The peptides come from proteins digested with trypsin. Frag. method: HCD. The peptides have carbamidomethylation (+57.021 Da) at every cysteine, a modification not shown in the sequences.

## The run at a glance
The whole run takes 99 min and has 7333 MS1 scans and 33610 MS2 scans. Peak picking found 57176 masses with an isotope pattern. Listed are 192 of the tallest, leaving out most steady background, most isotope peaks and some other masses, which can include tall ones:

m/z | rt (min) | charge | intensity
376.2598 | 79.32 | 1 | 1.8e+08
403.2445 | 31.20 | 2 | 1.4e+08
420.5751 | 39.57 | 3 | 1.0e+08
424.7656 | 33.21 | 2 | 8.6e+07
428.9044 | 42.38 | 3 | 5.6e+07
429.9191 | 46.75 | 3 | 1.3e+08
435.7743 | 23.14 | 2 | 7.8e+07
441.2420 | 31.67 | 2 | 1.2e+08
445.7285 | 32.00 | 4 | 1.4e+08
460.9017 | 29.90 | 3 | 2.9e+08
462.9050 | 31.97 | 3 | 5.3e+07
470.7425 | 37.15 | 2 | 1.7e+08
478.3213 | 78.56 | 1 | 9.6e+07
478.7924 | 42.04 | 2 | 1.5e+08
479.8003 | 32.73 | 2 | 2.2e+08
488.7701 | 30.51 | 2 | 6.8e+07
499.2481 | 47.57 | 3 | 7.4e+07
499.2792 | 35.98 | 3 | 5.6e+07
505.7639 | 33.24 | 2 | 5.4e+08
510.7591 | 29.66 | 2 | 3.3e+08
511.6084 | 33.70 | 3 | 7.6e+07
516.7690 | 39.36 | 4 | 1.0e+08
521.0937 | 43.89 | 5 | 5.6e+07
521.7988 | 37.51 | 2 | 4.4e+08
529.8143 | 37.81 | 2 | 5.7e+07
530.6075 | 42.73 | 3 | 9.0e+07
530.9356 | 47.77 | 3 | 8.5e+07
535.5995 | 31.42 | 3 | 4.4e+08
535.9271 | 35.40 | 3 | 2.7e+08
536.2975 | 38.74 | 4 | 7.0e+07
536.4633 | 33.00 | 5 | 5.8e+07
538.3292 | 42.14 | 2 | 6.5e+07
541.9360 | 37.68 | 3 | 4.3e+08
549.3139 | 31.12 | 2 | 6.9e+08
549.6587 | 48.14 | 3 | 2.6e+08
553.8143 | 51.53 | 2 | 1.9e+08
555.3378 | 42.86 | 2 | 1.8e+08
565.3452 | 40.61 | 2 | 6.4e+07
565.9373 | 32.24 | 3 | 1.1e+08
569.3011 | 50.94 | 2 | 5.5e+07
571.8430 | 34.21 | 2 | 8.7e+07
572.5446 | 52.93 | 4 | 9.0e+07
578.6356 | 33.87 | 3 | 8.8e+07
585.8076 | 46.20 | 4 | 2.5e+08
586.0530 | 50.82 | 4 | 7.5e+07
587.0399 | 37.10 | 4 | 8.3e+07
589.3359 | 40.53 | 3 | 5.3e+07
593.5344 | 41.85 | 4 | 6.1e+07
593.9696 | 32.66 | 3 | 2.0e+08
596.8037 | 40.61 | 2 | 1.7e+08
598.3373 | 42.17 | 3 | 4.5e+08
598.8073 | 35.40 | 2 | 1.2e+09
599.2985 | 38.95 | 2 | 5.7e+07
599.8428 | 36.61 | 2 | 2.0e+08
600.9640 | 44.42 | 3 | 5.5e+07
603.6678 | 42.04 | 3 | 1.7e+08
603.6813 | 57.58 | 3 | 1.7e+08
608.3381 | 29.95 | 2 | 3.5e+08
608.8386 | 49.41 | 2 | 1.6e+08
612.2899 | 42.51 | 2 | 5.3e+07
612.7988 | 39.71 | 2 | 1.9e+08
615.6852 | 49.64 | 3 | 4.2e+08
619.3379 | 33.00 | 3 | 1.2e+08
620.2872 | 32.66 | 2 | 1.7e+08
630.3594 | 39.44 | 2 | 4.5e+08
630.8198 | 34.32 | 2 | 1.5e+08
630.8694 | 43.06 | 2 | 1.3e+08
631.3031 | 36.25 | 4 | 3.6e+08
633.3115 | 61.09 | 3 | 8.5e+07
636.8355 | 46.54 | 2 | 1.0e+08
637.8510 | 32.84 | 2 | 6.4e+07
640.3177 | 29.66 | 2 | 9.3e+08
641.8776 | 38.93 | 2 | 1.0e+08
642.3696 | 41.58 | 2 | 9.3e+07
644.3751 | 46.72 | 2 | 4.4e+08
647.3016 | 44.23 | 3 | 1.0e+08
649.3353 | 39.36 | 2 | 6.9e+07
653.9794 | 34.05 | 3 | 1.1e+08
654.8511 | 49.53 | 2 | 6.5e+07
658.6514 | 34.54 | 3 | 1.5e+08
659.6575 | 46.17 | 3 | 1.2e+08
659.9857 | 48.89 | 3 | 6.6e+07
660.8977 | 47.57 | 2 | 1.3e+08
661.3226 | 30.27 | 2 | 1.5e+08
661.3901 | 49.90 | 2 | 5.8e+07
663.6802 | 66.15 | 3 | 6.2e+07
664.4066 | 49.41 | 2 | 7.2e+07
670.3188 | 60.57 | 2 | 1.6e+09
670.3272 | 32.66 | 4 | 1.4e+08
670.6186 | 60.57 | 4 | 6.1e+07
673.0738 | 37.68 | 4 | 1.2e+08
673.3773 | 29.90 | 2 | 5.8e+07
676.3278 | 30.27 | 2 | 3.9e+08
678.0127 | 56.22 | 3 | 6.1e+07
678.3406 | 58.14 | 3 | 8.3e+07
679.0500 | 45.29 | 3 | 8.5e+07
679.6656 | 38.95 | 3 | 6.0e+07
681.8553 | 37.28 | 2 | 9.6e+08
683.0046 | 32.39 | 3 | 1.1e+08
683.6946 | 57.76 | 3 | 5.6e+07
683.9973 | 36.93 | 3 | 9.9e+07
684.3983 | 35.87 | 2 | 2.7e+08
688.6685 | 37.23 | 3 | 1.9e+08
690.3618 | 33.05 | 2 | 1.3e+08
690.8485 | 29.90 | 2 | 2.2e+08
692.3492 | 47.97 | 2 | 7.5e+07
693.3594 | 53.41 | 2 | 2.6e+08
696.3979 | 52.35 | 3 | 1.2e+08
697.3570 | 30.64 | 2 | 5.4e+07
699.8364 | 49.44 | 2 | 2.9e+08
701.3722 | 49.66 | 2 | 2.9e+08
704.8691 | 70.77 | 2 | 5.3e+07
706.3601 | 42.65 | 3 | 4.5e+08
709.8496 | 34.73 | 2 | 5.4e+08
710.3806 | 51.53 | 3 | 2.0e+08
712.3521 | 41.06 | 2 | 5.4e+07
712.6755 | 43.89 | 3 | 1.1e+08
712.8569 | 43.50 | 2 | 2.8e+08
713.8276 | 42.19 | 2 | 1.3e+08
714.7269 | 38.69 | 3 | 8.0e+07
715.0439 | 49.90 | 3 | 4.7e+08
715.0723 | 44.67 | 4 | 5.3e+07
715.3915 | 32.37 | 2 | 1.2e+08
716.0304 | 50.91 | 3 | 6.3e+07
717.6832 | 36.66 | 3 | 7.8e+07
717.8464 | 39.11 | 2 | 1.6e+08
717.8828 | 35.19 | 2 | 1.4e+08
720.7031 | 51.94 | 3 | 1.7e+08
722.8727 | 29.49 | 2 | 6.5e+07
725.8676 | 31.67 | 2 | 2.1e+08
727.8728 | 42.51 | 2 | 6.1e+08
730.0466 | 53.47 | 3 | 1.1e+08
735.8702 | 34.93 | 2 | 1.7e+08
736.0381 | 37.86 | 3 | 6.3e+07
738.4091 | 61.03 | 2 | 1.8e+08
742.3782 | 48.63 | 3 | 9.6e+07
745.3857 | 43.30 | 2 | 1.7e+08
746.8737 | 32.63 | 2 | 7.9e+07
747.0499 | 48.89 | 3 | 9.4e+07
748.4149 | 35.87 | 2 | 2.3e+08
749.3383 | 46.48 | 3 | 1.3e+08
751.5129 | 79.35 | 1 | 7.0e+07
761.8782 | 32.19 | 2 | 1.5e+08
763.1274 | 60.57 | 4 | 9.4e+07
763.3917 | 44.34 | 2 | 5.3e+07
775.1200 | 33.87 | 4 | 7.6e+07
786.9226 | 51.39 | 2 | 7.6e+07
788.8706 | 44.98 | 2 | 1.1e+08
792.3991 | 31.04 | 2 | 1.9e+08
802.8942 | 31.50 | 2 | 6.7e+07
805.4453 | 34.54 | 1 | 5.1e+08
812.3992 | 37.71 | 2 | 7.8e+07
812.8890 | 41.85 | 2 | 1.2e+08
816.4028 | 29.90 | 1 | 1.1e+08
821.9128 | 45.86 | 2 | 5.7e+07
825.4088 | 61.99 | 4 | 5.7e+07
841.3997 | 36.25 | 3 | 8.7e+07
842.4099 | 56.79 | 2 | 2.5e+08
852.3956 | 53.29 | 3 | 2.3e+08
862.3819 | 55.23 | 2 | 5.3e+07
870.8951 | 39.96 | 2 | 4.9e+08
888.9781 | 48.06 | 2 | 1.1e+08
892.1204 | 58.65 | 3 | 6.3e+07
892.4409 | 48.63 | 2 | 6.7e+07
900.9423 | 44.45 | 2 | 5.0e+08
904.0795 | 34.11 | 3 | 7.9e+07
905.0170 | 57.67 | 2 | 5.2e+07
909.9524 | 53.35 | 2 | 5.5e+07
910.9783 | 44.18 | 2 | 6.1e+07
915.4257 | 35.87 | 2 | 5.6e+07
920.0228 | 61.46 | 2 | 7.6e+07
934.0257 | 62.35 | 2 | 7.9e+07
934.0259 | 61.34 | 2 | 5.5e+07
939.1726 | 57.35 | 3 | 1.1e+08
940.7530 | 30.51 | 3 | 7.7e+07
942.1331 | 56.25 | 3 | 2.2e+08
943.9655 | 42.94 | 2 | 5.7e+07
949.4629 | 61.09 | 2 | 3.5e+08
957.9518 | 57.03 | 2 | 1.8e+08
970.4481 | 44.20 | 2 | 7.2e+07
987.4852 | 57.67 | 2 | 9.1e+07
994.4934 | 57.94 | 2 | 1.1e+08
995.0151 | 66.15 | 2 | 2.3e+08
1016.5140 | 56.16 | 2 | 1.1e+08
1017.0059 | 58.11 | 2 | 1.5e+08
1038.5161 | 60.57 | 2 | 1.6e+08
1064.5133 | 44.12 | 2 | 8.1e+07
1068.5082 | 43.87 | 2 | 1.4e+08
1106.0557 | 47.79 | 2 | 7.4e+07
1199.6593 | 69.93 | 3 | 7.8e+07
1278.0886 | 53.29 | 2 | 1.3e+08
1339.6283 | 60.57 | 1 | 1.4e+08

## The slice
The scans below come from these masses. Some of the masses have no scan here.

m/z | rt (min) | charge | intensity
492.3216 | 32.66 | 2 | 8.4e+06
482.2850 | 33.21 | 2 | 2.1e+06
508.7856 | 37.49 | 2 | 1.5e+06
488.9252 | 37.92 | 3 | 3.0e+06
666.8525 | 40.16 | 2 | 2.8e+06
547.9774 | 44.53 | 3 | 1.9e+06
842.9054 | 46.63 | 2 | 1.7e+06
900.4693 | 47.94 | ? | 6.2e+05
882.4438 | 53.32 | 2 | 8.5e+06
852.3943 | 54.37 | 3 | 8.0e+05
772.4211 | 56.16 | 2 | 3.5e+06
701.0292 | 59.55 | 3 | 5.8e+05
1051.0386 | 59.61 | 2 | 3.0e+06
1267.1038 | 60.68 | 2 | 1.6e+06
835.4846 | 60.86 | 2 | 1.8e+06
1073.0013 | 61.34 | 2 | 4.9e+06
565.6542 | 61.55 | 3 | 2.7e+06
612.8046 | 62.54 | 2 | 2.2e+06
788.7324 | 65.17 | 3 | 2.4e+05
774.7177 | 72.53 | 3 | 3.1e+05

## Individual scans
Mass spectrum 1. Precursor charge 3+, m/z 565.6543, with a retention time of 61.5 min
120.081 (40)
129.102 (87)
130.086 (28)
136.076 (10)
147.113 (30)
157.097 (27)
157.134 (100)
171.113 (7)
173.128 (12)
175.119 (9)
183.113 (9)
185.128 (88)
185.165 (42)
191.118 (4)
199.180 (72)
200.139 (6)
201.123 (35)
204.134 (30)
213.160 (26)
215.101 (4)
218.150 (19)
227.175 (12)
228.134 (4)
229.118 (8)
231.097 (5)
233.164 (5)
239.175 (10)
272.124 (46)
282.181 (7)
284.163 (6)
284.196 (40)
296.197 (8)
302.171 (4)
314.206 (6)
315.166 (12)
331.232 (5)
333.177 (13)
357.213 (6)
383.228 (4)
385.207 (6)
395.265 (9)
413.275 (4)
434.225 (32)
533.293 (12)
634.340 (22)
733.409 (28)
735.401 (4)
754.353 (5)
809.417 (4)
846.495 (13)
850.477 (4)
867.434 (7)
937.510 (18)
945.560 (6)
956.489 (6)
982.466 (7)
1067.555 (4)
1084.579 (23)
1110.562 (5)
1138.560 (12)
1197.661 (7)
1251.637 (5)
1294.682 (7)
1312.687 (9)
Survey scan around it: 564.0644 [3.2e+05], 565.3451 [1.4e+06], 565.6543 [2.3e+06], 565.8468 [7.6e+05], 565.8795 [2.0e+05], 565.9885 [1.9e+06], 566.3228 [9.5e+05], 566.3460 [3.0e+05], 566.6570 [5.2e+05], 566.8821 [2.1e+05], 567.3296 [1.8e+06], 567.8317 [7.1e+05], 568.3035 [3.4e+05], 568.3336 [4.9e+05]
Top candidate: IIGVDLFSSRFELAK
Assignment confidence: firm, 99%
Other possibilities: none found
Assignments: 120.081 [Imm-F]; 129.102 [y1-H2O]; 130.086 [y1-NH3]; 147.113 [y1]; 199.180 [a2]; 200.139 [y2-H2O]; 201.123 [y2-NH3]; 218.150 [y2]; 227.175 [b2]; 272.124 [int GVD]; 284.196 [b3]; 314.206 [y3-NH3]; 331.232 [y3]; 385.207 [int IGVD]; 850.477 [y7]; 937.510 [y8]; 1067.555 [y9-NH3]; 1084.579 [y9]; 1197.661 [y10]; 1294.682 [y11-H2O]; 1312.687 [y11]
Likely interfering peptide: AIVIVTVTEGK (2+, m/z 565.35): 185.128 [b2]; 204.134 [y2]; 333.177 [y3]; 434.225 [y4]; 533.293 [y5]; 634.340 [y6]; 733.409 [y7]; 846.495 [y8]; 945.560 [y9]

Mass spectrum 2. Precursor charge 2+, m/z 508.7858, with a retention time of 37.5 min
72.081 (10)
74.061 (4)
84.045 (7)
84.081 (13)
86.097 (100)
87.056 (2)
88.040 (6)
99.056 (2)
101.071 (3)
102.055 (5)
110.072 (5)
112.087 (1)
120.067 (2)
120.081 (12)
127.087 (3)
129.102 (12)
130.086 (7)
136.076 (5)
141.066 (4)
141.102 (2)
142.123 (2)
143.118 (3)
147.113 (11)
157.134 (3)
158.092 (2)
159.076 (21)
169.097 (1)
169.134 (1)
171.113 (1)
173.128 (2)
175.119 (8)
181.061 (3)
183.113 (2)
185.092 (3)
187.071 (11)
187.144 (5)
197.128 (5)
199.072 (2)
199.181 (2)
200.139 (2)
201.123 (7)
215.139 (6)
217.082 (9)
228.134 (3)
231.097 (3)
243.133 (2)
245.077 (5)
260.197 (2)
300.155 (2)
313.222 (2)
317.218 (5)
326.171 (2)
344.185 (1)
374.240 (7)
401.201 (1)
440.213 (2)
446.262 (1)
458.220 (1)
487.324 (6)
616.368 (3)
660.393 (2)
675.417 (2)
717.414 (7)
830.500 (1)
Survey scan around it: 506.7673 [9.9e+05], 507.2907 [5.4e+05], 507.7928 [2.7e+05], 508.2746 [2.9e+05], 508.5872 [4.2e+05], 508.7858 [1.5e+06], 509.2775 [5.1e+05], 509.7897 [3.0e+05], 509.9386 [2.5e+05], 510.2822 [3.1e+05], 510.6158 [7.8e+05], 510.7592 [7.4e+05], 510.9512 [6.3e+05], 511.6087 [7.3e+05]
Top candidate: DALTEIGGIK
Assignment confidence: firm, 99%
Other possibilities: none found
Assignments: 74.061 [Imm-T]; 84.045 [Imm-E-H2O]; 84.081 [Imm-K-NH3]; 86.097 [Imm-L/I]; 88.040 [a1]; 102.055 [Imm-E]; 129.102 [y1-H2O]; 130.086 [y1-NH3]; 143.118 [int IG-CO]; 147.113 [y1]; 159.076 [a2]; 171.113 [int IG]; 187.071 [b2]; 187.144 [int LT-CO]; 197.128 [int LT-H2O]; 215.139 [int LT]; 228.134 [int IGG]; 231.097 [int TE]; 243.133 [int EI]; 260.197 [y2]; 300.155 [b3]; 317.218 [y3]; 326.171 [int LTE-H2O]; 344.185 [int LTE]; 374.240 [y4]; 401.201 [b4]; 487.324 [y5]; 616.368 [y6]; 717.414 [y7]; 830.500 [y8]

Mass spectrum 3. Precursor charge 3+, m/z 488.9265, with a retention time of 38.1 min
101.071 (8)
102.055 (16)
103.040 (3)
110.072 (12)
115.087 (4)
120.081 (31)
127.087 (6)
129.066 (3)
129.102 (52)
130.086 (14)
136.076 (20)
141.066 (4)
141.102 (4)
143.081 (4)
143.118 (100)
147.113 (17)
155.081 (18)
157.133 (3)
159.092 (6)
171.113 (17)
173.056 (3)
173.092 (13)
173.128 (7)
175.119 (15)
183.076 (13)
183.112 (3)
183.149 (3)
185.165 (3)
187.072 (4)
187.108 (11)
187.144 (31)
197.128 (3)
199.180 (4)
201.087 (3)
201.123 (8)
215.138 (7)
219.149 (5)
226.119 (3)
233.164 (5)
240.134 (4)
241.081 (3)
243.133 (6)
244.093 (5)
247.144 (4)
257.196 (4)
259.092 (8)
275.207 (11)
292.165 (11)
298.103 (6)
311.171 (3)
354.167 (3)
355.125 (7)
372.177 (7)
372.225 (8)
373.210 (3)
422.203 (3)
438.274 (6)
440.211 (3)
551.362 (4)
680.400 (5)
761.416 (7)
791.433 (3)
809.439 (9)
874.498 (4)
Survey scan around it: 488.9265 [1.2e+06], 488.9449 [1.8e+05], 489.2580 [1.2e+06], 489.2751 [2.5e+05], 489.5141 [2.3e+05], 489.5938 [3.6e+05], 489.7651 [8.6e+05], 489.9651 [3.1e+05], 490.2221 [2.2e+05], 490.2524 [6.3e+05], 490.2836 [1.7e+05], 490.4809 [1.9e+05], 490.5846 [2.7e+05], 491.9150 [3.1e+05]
Top candidate: GIEADGIEELYKK
Assignment confidence: tentative, 50%
Other possibilities: GIEADGLEELYKK (tentative, 50%)
Assignments under the best match: 102.055 [Imm-E]; 129.102 [y1-H2O]; 130.086 [y1-NH3]; 136.076 [Imm-Y]; 143.118 [a2]; 147.113 [y1]; 171.113 [b2]; 244.093 [int ADG]; 257.196 [y2-H2O]; 275.207 [y2]; 354.167 [int IEE-H2O]; 372.177 [int IEE]; 438.274 [y3]; 680.400 [y5]; 791.433 [y6-H2O]; 809.439 [y6]

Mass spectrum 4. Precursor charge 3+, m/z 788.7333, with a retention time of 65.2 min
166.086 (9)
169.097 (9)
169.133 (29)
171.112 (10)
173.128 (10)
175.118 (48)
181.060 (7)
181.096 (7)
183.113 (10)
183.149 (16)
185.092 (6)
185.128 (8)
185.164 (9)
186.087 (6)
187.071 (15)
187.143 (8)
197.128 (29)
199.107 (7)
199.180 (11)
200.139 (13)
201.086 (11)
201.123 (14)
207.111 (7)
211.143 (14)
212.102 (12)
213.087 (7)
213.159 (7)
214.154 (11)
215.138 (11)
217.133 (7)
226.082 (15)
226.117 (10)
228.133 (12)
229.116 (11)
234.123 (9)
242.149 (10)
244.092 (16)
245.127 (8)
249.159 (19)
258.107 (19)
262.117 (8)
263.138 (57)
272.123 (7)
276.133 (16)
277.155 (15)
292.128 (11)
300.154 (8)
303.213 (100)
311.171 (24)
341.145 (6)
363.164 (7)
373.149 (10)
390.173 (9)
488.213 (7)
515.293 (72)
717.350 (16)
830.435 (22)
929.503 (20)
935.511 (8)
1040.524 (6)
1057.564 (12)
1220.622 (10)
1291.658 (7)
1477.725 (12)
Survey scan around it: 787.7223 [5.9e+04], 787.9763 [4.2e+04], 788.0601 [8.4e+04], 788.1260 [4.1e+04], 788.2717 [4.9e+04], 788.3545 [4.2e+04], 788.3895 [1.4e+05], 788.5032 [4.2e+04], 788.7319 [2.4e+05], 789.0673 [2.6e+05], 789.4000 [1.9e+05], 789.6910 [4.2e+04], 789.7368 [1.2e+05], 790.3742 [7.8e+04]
Top candidate: AAENFQLLGEAYQVLSDPDKR
Assignment confidence: firm, 99%
Other possibilities: none found
Assignments: 175.118 [y1]; 258.107 [int GEA]; 272.123 [b3]; 300.154 [int LGE]; 303.213 [y2]; 363.164 [int AYQ]; 390.173 [int NFQ]; 515.293 [y4]; 717.350 [y6]; 830.435 [y7]; 929.503 [y8]; 1057.564 [y9]; 1220.622 [y10]; 1291.658 [y11]; 1477.725 [y13]

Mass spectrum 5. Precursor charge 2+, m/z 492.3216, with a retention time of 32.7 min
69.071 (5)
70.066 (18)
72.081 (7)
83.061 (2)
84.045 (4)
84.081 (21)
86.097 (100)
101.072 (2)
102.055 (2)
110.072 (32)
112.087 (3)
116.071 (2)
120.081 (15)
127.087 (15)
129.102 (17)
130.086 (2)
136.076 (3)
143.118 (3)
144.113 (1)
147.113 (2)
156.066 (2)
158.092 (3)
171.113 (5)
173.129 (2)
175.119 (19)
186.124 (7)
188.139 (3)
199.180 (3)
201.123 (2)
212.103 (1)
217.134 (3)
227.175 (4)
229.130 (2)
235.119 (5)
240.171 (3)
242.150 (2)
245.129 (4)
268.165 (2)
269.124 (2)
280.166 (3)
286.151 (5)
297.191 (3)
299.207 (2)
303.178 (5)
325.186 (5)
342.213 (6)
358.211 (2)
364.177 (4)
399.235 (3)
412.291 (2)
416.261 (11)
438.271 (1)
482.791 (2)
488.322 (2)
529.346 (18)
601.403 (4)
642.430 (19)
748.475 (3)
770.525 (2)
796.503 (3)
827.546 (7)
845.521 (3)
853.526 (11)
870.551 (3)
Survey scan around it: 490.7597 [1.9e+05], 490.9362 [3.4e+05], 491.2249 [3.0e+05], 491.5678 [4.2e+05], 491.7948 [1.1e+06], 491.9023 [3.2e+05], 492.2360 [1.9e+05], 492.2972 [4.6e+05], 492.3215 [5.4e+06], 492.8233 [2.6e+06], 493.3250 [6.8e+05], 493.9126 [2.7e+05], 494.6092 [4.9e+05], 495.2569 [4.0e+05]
Top candidate: IGK[Carbamyl]LLLQR
Assignment confidence: good, 90%
Other possibilities: none found
Assignments: 84.045 [Imm-Q-NH3]; 86.097 [Imm-L/I]; 101.072 [Imm-Q]; 112.087 [Imm-R-NH3]; 143.118 [a2]; 158.092 [y1-NH3]; 171.113 [b2]; 175.119 [y1]; 199.180 [int LL-CO]; 227.175 [int LL]; 229.130 [int GK[Carbamyl]]; 242.150 [int LQ]; 286.151 [y2-NH3]; 303.178 [y2]; 325.186 [b3-NH3]; 342.213 [b3]; 399.235 [y3-NH3]; 416.261 [y3]; 438.271 [b4-NH3]; 529.346 [y4]; 642.430 [y5]; 796.503 [y6-NH3]; 853.526 [y7-NH3]; 870.551 [y7]

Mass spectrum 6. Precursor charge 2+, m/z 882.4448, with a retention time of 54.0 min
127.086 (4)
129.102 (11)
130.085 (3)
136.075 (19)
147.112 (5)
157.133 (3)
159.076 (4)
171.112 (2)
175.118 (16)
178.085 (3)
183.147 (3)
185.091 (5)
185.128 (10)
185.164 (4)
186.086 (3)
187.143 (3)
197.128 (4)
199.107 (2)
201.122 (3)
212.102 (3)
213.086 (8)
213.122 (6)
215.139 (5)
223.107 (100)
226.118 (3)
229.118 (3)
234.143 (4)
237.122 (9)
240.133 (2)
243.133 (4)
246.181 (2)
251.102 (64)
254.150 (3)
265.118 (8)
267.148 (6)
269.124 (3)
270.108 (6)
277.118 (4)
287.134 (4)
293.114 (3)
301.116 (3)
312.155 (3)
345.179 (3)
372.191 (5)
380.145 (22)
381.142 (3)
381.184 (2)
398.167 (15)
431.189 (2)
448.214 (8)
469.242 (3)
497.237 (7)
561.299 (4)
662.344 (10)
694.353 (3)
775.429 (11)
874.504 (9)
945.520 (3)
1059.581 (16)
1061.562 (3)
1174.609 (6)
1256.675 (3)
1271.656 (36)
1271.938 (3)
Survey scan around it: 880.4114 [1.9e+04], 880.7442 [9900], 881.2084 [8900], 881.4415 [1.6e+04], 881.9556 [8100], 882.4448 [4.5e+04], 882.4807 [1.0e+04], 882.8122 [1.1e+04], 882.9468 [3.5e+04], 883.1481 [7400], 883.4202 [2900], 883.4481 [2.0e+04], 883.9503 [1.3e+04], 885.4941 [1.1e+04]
Top candidate: SYELPDGQVITIGSER
Assignment confidence: firm, 99%
Other possibilities: none found
Assignments: 136.075 [Imm-Y]; 171.112 [int IG]; 175.118 [y1]; 185.091 [int PD-CO]; 186.086 [int GQ]; 187.143 [int IT-CO]; 197.128 [int IT-H2O]; 213.086 [int PD]; 215.139 [int IT]; 223.107 [a2]; 243.133 [int EL]; 251.102 [b2]; 265.118 [int YE-CO]; 270.108 [int PDG]; 287.134 [y2-NH3]; 293.114 [int YE]; 301.116 [int DGQ]; 380.145 [b3]; 398.167 [int PDGQ]; 431.189 [y4-NH3]; 448.214 [y4]; 497.237 [int PDGQV]; 561.299 [y5]; 662.344 [y6]; 775.429 [y7]; 874.504 [y8]; 1059.581 [y10]; 1174.609 [y11]; 1271.656 [y12]

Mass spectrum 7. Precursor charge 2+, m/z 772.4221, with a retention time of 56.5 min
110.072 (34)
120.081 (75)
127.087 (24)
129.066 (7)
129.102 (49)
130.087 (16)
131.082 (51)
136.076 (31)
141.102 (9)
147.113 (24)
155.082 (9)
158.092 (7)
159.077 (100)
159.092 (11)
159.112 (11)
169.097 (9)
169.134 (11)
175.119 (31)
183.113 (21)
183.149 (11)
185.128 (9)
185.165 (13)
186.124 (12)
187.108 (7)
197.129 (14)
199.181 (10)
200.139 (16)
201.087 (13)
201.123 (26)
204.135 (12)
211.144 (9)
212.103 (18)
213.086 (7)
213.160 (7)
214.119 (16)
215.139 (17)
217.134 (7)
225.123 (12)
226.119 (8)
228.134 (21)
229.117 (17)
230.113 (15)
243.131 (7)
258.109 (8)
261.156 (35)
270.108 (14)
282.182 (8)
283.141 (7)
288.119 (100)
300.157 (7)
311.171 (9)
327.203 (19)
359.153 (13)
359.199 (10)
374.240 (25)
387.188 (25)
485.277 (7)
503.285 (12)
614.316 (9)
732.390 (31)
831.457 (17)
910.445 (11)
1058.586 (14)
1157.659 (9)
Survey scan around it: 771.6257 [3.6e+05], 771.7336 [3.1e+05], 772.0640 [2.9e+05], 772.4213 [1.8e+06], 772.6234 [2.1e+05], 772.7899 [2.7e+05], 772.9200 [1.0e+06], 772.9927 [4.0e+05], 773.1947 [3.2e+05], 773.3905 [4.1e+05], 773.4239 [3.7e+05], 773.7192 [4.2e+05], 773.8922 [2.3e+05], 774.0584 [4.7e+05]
Top candidate: SAEVVNLVTQELGGK
Assignment confidence: firm, 98%
Other possibilities: none found
Assignments: 129.102 [y1-H2O]; 130.087 [y1-NH3]; 131.082 [a2]; 147.113 [y1]; 159.077 [b2]; 183.113 [int VT-H2O]; 185.165 [int LV-CO]; 186.124 [y2-H2O]; 187.108 [y2-NH3]; 200.139 [int NL-CO]; 201.087 [int AE]; 201.123 [int VT]; 204.135 [y2]; 212.103 [int TQ-H2O]; 213.160 [int LV]; 214.119 [int VN]; 228.134 [int NL]; 229.117 [int EV]; 230.113 [int TQ]; 258.109 [int QE]; 261.156 [y3]; 270.108 [b3-H2O]; 288.119 [b3]; 300.157 [int AEV]; 327.203 [int VNL]; 374.240 [y4]; 387.188 [b4]; 485.277 [y5-H2O]; 503.285 [y5]; 614.316 [y6-NH3]; 732.390 [y7]; 831.457 [y8]; 1058.586 [y10]; 1157.659 [y11]

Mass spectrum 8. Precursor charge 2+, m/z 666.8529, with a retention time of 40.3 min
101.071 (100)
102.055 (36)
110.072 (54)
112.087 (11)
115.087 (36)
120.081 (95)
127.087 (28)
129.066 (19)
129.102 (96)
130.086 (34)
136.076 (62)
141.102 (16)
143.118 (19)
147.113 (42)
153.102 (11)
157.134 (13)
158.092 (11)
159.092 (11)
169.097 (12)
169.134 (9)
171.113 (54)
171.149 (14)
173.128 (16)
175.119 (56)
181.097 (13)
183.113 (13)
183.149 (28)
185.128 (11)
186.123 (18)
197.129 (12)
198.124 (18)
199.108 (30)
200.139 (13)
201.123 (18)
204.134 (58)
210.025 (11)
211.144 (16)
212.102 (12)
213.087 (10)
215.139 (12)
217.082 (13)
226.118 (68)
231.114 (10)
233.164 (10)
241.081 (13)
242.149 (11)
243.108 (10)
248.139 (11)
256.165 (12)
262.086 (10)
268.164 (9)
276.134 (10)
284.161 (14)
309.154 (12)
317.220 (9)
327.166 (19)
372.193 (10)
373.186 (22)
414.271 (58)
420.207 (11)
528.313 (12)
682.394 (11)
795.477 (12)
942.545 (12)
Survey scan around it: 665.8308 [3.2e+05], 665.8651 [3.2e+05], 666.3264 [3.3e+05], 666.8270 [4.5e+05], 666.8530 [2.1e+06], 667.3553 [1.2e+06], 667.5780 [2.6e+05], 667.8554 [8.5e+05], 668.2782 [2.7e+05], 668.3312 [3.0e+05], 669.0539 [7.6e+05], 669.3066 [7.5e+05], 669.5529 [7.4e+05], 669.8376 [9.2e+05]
Top candidate: TPQFLAM[Oxidation]NPLGK
Assignment confidence: firm, 99%
Other possibilities: none found
Assignments: 101.071 [Imm-Q]; 120.081 [Imm-F]; 129.102 [y1-H2O]; 130.086 [y1-NH3]; 147.113 [y1]; 171.113 [a2]; 181.097 [b2-H2O]; 186.123 [y2-H2O]; 199.108 [b2]; 204.134 [y2]; 268.164 [int PLG]; 309.154 [b3-H2O]; 317.220 [y3]; 327.166 [b3]; 373.186 [int PQF]; 414.271 [y4]; 528.313 [y5]; 795.477 [y8-CH4SO]; 942.545 [y9-CH4SO]

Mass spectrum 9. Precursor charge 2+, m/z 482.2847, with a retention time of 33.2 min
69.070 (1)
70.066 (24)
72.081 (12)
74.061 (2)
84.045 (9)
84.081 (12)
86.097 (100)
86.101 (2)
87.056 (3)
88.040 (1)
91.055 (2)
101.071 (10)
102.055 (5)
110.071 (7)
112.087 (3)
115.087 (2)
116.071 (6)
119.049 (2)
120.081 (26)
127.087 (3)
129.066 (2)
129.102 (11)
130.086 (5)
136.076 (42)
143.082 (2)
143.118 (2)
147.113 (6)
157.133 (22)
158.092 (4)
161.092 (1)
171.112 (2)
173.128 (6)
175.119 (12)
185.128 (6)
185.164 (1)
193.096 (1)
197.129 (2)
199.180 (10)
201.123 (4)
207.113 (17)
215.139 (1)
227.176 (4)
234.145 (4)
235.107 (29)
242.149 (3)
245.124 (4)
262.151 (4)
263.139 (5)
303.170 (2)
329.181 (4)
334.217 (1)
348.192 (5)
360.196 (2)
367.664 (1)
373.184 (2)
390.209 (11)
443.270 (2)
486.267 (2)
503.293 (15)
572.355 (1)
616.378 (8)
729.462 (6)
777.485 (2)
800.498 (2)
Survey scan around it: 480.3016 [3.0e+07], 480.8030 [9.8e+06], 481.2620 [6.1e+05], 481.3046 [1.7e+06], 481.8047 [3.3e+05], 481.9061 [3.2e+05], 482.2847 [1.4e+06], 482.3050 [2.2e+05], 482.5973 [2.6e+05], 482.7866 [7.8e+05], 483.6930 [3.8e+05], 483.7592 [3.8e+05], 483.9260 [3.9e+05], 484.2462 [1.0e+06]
Top candidate: YALILGASR
Assignment confidence: firm, 99%
Other possibilities: none found
Assignments: 86.097 [Imm-L/I]; 101.071 [int GA-CO]; 112.087 [Imm-R-NH3]; 129.066 [int GA]; 136.076 [Imm-Y]; 143.118 [int LG-CO]; 157.133 [int AL-CO]; 158.092 [y1-NH3]; 171.112 [int LG]; 175.119 [y1]; 185.128 [int AL]; 199.180 [int LI-CO]; 207.113 [a2]; 227.176 [int LI]; 235.107 [b2]; 242.149 [int LGA]; 245.124 [y2-NH3]; 262.151 [y2]; 329.181 [int LGAS]; 348.192 [b3]; 373.184 [y4-NH3]; 390.209 [y4]; 443.270 [b4-H2O]; 486.267 [y5-NH3]; 503.293 [y5]; 616.378 [y6]; 729.462 [y7]; 800.498 [y8]

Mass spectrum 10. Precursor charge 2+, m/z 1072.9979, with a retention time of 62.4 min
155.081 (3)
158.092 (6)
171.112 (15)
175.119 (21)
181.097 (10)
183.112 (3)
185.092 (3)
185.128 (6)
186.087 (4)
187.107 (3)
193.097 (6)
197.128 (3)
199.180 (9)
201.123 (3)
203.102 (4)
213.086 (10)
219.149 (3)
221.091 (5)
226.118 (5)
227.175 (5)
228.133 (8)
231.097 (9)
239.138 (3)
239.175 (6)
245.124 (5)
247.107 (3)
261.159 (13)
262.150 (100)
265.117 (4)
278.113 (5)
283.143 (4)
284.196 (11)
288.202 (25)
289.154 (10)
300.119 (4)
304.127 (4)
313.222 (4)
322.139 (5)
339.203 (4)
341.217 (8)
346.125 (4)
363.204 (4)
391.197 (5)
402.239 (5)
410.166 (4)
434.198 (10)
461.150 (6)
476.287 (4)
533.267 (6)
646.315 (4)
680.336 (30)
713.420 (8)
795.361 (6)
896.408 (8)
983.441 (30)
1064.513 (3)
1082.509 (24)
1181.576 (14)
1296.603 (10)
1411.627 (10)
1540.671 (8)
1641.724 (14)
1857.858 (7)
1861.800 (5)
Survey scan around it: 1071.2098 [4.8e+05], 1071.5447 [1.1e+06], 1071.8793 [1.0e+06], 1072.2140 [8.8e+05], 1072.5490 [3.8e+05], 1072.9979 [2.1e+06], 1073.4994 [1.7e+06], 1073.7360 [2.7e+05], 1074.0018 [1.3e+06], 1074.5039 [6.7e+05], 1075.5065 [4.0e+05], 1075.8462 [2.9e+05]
Top candidate: GILGYTEDDVVSTDFVGDSR
Assignment confidence: firm, 99%
Other possibilities: none found
Assignments: 158.092 [y1-NH3]; 171.112 [b2]; 175.119 [y1]; 187.107 [int VS]; 193.097 [int GY-CO]; 199.180 [int IL-CO]; 203.102 [int TE-CO]; 213.086 [int TE-H2O]; 221.091 [int GY]; 227.175 [int IL]; 231.097 [int TE]; 245.124 [y2-NH3]; 247.107 [int YT-H2O]; 262.150 [y2]; 265.117 [int YT]; 284.196 [b3]; 304.127 [int GYT-H2O]; 313.222 [a4]; 322.139 [int GYT]; 341.217 [b4]; 346.125 [int TED]; 434.198 [y4]; 461.150 [int TEDD]; 533.267 [y5]; 680.336 [y6]; 795.361 [y7]; 896.408 [y8]; 983.441 [y9]; 1082.509 [y10]; 1181.576 [y11]; 1296.603 [y12]; 1411.627 [y13]; 1540.671 [y14]; 1641.724 [y15]; 1861.800 [y17]

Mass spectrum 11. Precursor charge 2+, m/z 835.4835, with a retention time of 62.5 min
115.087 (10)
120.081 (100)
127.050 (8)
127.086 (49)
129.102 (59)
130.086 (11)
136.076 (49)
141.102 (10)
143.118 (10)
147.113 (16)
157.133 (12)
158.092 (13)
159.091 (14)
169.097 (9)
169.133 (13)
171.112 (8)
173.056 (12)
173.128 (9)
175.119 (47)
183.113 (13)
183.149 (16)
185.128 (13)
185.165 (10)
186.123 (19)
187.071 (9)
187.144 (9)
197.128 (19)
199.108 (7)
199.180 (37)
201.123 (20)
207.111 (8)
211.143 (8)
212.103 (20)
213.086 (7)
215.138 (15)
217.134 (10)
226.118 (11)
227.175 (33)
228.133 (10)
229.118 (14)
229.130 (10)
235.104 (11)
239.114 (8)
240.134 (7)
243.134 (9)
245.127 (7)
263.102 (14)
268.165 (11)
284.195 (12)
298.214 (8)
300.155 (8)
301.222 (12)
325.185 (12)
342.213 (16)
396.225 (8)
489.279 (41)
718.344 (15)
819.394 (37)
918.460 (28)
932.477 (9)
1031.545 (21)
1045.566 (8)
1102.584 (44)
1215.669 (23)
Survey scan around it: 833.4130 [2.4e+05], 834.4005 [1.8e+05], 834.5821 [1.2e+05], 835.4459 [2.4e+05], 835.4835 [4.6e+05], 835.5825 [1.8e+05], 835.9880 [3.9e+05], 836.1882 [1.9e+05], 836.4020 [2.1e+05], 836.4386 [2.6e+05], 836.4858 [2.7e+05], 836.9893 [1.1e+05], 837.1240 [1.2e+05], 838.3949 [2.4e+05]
Top candidate: no confident match

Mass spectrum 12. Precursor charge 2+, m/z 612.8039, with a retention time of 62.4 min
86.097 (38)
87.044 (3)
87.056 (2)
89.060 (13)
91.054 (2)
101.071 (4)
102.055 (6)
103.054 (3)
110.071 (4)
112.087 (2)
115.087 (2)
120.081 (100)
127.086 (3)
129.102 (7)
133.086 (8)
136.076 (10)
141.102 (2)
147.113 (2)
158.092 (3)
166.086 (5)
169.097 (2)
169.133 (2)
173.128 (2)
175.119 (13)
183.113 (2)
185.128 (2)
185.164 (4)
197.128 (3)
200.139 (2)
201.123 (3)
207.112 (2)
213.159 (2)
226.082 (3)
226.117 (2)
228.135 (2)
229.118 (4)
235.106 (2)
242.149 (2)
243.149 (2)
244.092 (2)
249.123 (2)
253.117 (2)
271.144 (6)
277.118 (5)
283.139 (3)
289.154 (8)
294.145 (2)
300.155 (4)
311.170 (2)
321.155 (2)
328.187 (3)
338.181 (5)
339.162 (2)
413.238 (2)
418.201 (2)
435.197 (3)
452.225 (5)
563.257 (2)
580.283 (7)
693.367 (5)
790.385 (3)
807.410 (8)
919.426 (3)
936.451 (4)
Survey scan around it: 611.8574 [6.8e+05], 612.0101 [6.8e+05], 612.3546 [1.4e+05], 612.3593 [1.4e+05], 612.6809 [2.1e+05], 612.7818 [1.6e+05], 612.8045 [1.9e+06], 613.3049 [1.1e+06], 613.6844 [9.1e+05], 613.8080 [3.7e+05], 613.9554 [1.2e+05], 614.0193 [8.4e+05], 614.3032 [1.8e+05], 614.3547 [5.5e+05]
Top candidate: no peptide assigned

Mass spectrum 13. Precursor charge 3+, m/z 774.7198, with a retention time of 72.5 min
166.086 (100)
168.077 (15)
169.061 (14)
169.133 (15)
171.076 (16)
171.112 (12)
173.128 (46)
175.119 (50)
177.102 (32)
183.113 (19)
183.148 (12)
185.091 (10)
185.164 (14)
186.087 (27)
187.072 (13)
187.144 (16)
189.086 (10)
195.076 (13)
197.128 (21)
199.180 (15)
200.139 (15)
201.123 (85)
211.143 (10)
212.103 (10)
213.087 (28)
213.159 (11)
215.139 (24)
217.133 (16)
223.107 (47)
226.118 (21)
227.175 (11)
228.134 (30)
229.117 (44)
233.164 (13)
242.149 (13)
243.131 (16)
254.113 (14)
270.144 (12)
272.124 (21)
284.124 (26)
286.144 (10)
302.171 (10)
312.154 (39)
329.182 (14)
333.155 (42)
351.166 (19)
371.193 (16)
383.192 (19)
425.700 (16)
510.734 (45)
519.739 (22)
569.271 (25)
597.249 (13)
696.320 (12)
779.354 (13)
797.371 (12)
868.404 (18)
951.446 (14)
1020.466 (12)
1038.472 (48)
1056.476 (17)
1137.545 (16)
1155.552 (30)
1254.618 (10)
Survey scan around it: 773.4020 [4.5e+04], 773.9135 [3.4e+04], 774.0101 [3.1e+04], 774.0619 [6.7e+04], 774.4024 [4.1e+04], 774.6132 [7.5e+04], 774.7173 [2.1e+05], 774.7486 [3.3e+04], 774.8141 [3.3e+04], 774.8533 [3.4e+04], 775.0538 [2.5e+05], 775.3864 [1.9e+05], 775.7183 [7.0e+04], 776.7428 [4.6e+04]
Top candidate: VPGEPTDTATSVVETVTSTVQGF
Assignment confidence: firm, 99%
Other possibilities: none found
Assignments: 166.086 [y1]; 169.133 [a2]; 197.128 [b2]; 223.107 [y2]; 284.124 [int PGE]; 302.171 [int TVT]; 329.182 [int TVQ]; 333.155 [y3-H2O]; 351.166 [y3]; 383.192 [b4]; 597.249 [int PGEPTD]; 696.320 [b7]; 779.354 [b8-H2O]; 797.371 [b8]; 868.404 [b9]; 951.446 [b10-H2O]; 1038.472 [b11-H2O]; 1056.476 [b11]; 1137.545 [b12-H2O]; 1155.552 [b12]; 1254.618 [b13]

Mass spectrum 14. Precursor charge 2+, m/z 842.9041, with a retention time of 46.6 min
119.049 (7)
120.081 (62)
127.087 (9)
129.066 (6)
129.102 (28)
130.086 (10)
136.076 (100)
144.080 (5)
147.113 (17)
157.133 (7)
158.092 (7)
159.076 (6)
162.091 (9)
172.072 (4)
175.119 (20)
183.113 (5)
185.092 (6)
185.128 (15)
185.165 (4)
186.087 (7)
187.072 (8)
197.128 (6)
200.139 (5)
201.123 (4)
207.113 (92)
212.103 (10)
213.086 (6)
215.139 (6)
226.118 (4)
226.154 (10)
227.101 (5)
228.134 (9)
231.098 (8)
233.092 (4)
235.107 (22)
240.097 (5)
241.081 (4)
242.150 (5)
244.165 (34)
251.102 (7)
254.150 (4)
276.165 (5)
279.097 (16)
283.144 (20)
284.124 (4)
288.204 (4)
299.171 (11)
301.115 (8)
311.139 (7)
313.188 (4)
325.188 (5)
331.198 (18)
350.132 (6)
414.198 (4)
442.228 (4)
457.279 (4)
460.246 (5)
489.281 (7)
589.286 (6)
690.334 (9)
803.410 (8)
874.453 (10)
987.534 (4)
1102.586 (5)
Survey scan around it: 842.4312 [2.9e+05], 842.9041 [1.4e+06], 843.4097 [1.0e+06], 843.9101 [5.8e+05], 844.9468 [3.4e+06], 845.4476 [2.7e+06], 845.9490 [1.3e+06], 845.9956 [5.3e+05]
Top candidate: SFYDANLALTEESPK
Assignment confidence: firm, 99%
Other possibilities: none found
Assignments: 120.081 [Imm-F]; 129.102 [y1-H2O]; 130.086 [y1-NH3]; 136.076 [Imm-Y]; 147.113 [y1]; 157.133 [int LA-CO]; 158.092 [int AN-CO]; 159.076 [int DA-CO]; 185.092 [int SP]; 185.128 [int LA]; 186.087 [int AN]; 187.072 [int DA]; 197.128 [int LT-H2O]; 200.139 [int NL-CO]; 207.113 [a2]; 213.086 [int TE-H2O]; 215.139 [int LT]; 226.154 [y2-H2O]; 228.134 [int NL]; 231.098 [int TE]; 235.107 [b2]; 244.165 [y2]; 251.102 [int YD-CO]; 279.097 [int YD]; 283.144 [int FY-CO]; 299.171 [int ANL]; 301.115 [int DAN]; 311.139 [int FY]; 313.188 [y3-H2O]; 331.198 [y3]; 350.132 [int YDA]; 414.198 [int DANL]; 442.228 [y4-H2O]; 460.246 [y4]; 589.286 [y5]; 690.334 [y6]; 803.410 [y7]; 874.453 [y8]; 987.534 [y9]

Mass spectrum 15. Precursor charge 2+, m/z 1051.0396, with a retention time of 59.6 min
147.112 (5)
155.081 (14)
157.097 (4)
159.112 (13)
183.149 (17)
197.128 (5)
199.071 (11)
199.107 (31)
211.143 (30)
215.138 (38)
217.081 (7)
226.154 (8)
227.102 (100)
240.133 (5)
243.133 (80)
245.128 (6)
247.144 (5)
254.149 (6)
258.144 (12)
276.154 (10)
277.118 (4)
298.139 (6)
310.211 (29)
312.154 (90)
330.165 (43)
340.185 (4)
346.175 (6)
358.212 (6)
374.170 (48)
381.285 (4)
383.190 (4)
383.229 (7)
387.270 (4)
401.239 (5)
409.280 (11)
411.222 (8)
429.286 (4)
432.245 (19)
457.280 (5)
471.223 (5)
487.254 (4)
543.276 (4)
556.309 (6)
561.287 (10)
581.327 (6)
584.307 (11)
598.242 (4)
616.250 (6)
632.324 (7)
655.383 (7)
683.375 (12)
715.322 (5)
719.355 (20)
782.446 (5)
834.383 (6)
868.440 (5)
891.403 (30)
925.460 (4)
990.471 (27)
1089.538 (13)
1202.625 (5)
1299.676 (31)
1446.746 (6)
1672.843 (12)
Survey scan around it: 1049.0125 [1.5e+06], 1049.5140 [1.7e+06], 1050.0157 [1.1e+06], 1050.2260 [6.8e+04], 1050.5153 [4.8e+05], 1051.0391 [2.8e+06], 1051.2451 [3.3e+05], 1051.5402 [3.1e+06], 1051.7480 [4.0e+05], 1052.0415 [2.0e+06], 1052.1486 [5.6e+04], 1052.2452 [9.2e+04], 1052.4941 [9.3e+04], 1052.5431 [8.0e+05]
Top candidate: IESVPEFPLVVGDSAEGVEK
Assignment confidence: firm, 99%
Other possibilities: none found
Assignments: 147.112 [y1]; 157.097 [int VG]; 183.149 [int PL-CO]; 197.128 [int VP]; 199.071 [int ES-H2O]; 199.107 [int PE-CO]; 211.143 [int PL]; 215.138 [a2]; 217.081 [int ES]; 227.102 [int PE]; 243.133 [b2]; 245.128 [int FP]; 258.144 [y2-H2O]; 276.154 [y2]; 277.118 [int EF]; 310.211 [int PLV]; 312.154 [b3-H2O]; 330.165 [b3]; 358.212 [int FPL]; 374.170 [int PEF]; 409.280 [int PLVV]; 411.222 [b4-H2O]; 432.245 [y4]; 457.280 [int FPLV]; 471.223 [int PEFP]; 487.254 [int EFPL]; 543.276 [y5-H2O]; 561.287 [y5]; 581.327 [int PLVVGD]; 584.307 [int PEFPL]; 632.324 [y6]; 683.375 [int PEFPLV]; 719.355 [y7]; 834.383 [y8]; 891.403 [y9]; 990.471 [y10]; 1089.538 [y11]; 1202.625 [y12]; 1299.676 [y13]; 1446.746 [y14]; 1672.843 [y16]

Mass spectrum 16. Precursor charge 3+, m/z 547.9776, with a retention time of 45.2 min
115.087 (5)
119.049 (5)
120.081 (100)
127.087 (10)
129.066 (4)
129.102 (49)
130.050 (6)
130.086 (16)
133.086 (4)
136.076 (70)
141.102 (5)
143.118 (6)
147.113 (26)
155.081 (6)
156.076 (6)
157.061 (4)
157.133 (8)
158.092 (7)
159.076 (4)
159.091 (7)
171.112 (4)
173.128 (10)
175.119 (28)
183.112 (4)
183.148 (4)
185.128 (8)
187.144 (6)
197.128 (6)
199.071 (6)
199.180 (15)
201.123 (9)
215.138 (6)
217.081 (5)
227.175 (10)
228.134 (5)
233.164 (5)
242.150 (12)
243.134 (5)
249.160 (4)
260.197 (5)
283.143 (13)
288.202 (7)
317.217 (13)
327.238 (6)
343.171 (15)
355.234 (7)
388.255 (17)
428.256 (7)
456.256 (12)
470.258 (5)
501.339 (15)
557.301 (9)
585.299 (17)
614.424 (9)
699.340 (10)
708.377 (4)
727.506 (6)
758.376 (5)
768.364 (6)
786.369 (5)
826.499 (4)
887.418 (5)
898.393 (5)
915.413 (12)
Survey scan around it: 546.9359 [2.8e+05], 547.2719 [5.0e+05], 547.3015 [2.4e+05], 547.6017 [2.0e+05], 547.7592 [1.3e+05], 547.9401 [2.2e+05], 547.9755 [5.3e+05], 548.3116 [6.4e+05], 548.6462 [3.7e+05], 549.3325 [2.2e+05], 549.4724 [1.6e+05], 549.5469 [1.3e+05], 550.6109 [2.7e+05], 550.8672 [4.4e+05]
Top candidate: RGEIENSELIIAGLK
Assignment confidence: firm, 99%
Other possibilities: none found
Assignments: 129.102 [y1-H2O]; 130.086 [y1-NH3]; 147.113 [y1]; 242.150 [int IAG]; 260.197 [y2]; 317.217 [y3]; 343.171 [b3]; 355.234 [int IIAG]; 388.255 [y4]; 456.256 [b4]; 501.339 [y5]; 557.301 [a5]; 585.299 [b5]; 614.424 [y6]; 699.340 [b6]; 727.506 [y7]; 758.376 [a7]; 768.364 [b7-H2O]; 786.369 [b7]; 887.418 [a8]; 898.393 [b8-NH3]; 915.413 [b8]

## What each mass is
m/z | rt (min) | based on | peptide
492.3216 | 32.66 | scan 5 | IGK[Carbamyl]LLLQR
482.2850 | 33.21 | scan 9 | YALILGASR
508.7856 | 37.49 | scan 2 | DALTEIGGIK
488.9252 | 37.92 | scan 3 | GIEADGIEELYKK (I or L uncertain)
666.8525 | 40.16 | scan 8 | TPQFLAM[Oxidation]NPLGK
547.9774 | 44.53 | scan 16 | RGEIENSELIIAGLK
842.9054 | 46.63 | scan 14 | SFYDANLALTEESPK
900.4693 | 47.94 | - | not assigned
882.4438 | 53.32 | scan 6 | SYELPDGQVITIGSER
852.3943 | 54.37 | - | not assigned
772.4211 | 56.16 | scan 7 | SAEVVNLVTQELGGK
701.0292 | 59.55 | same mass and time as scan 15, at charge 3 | IESVPEFPLVVGDSAEGVEK
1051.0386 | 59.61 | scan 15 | IESVPEFPLVVGDSAEGVEK
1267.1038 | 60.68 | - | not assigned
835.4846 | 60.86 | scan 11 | not assigned
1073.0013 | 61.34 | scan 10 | GILGYTEDDVVSTDFVGDSR
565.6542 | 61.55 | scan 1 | IIGVDLFSSRFELAK
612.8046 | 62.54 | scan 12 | not assigned
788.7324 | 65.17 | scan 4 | AAENFQLLGEAYQVLSDPDKR
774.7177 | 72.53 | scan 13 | VPGEPTDTATSVVETVTSTVQGF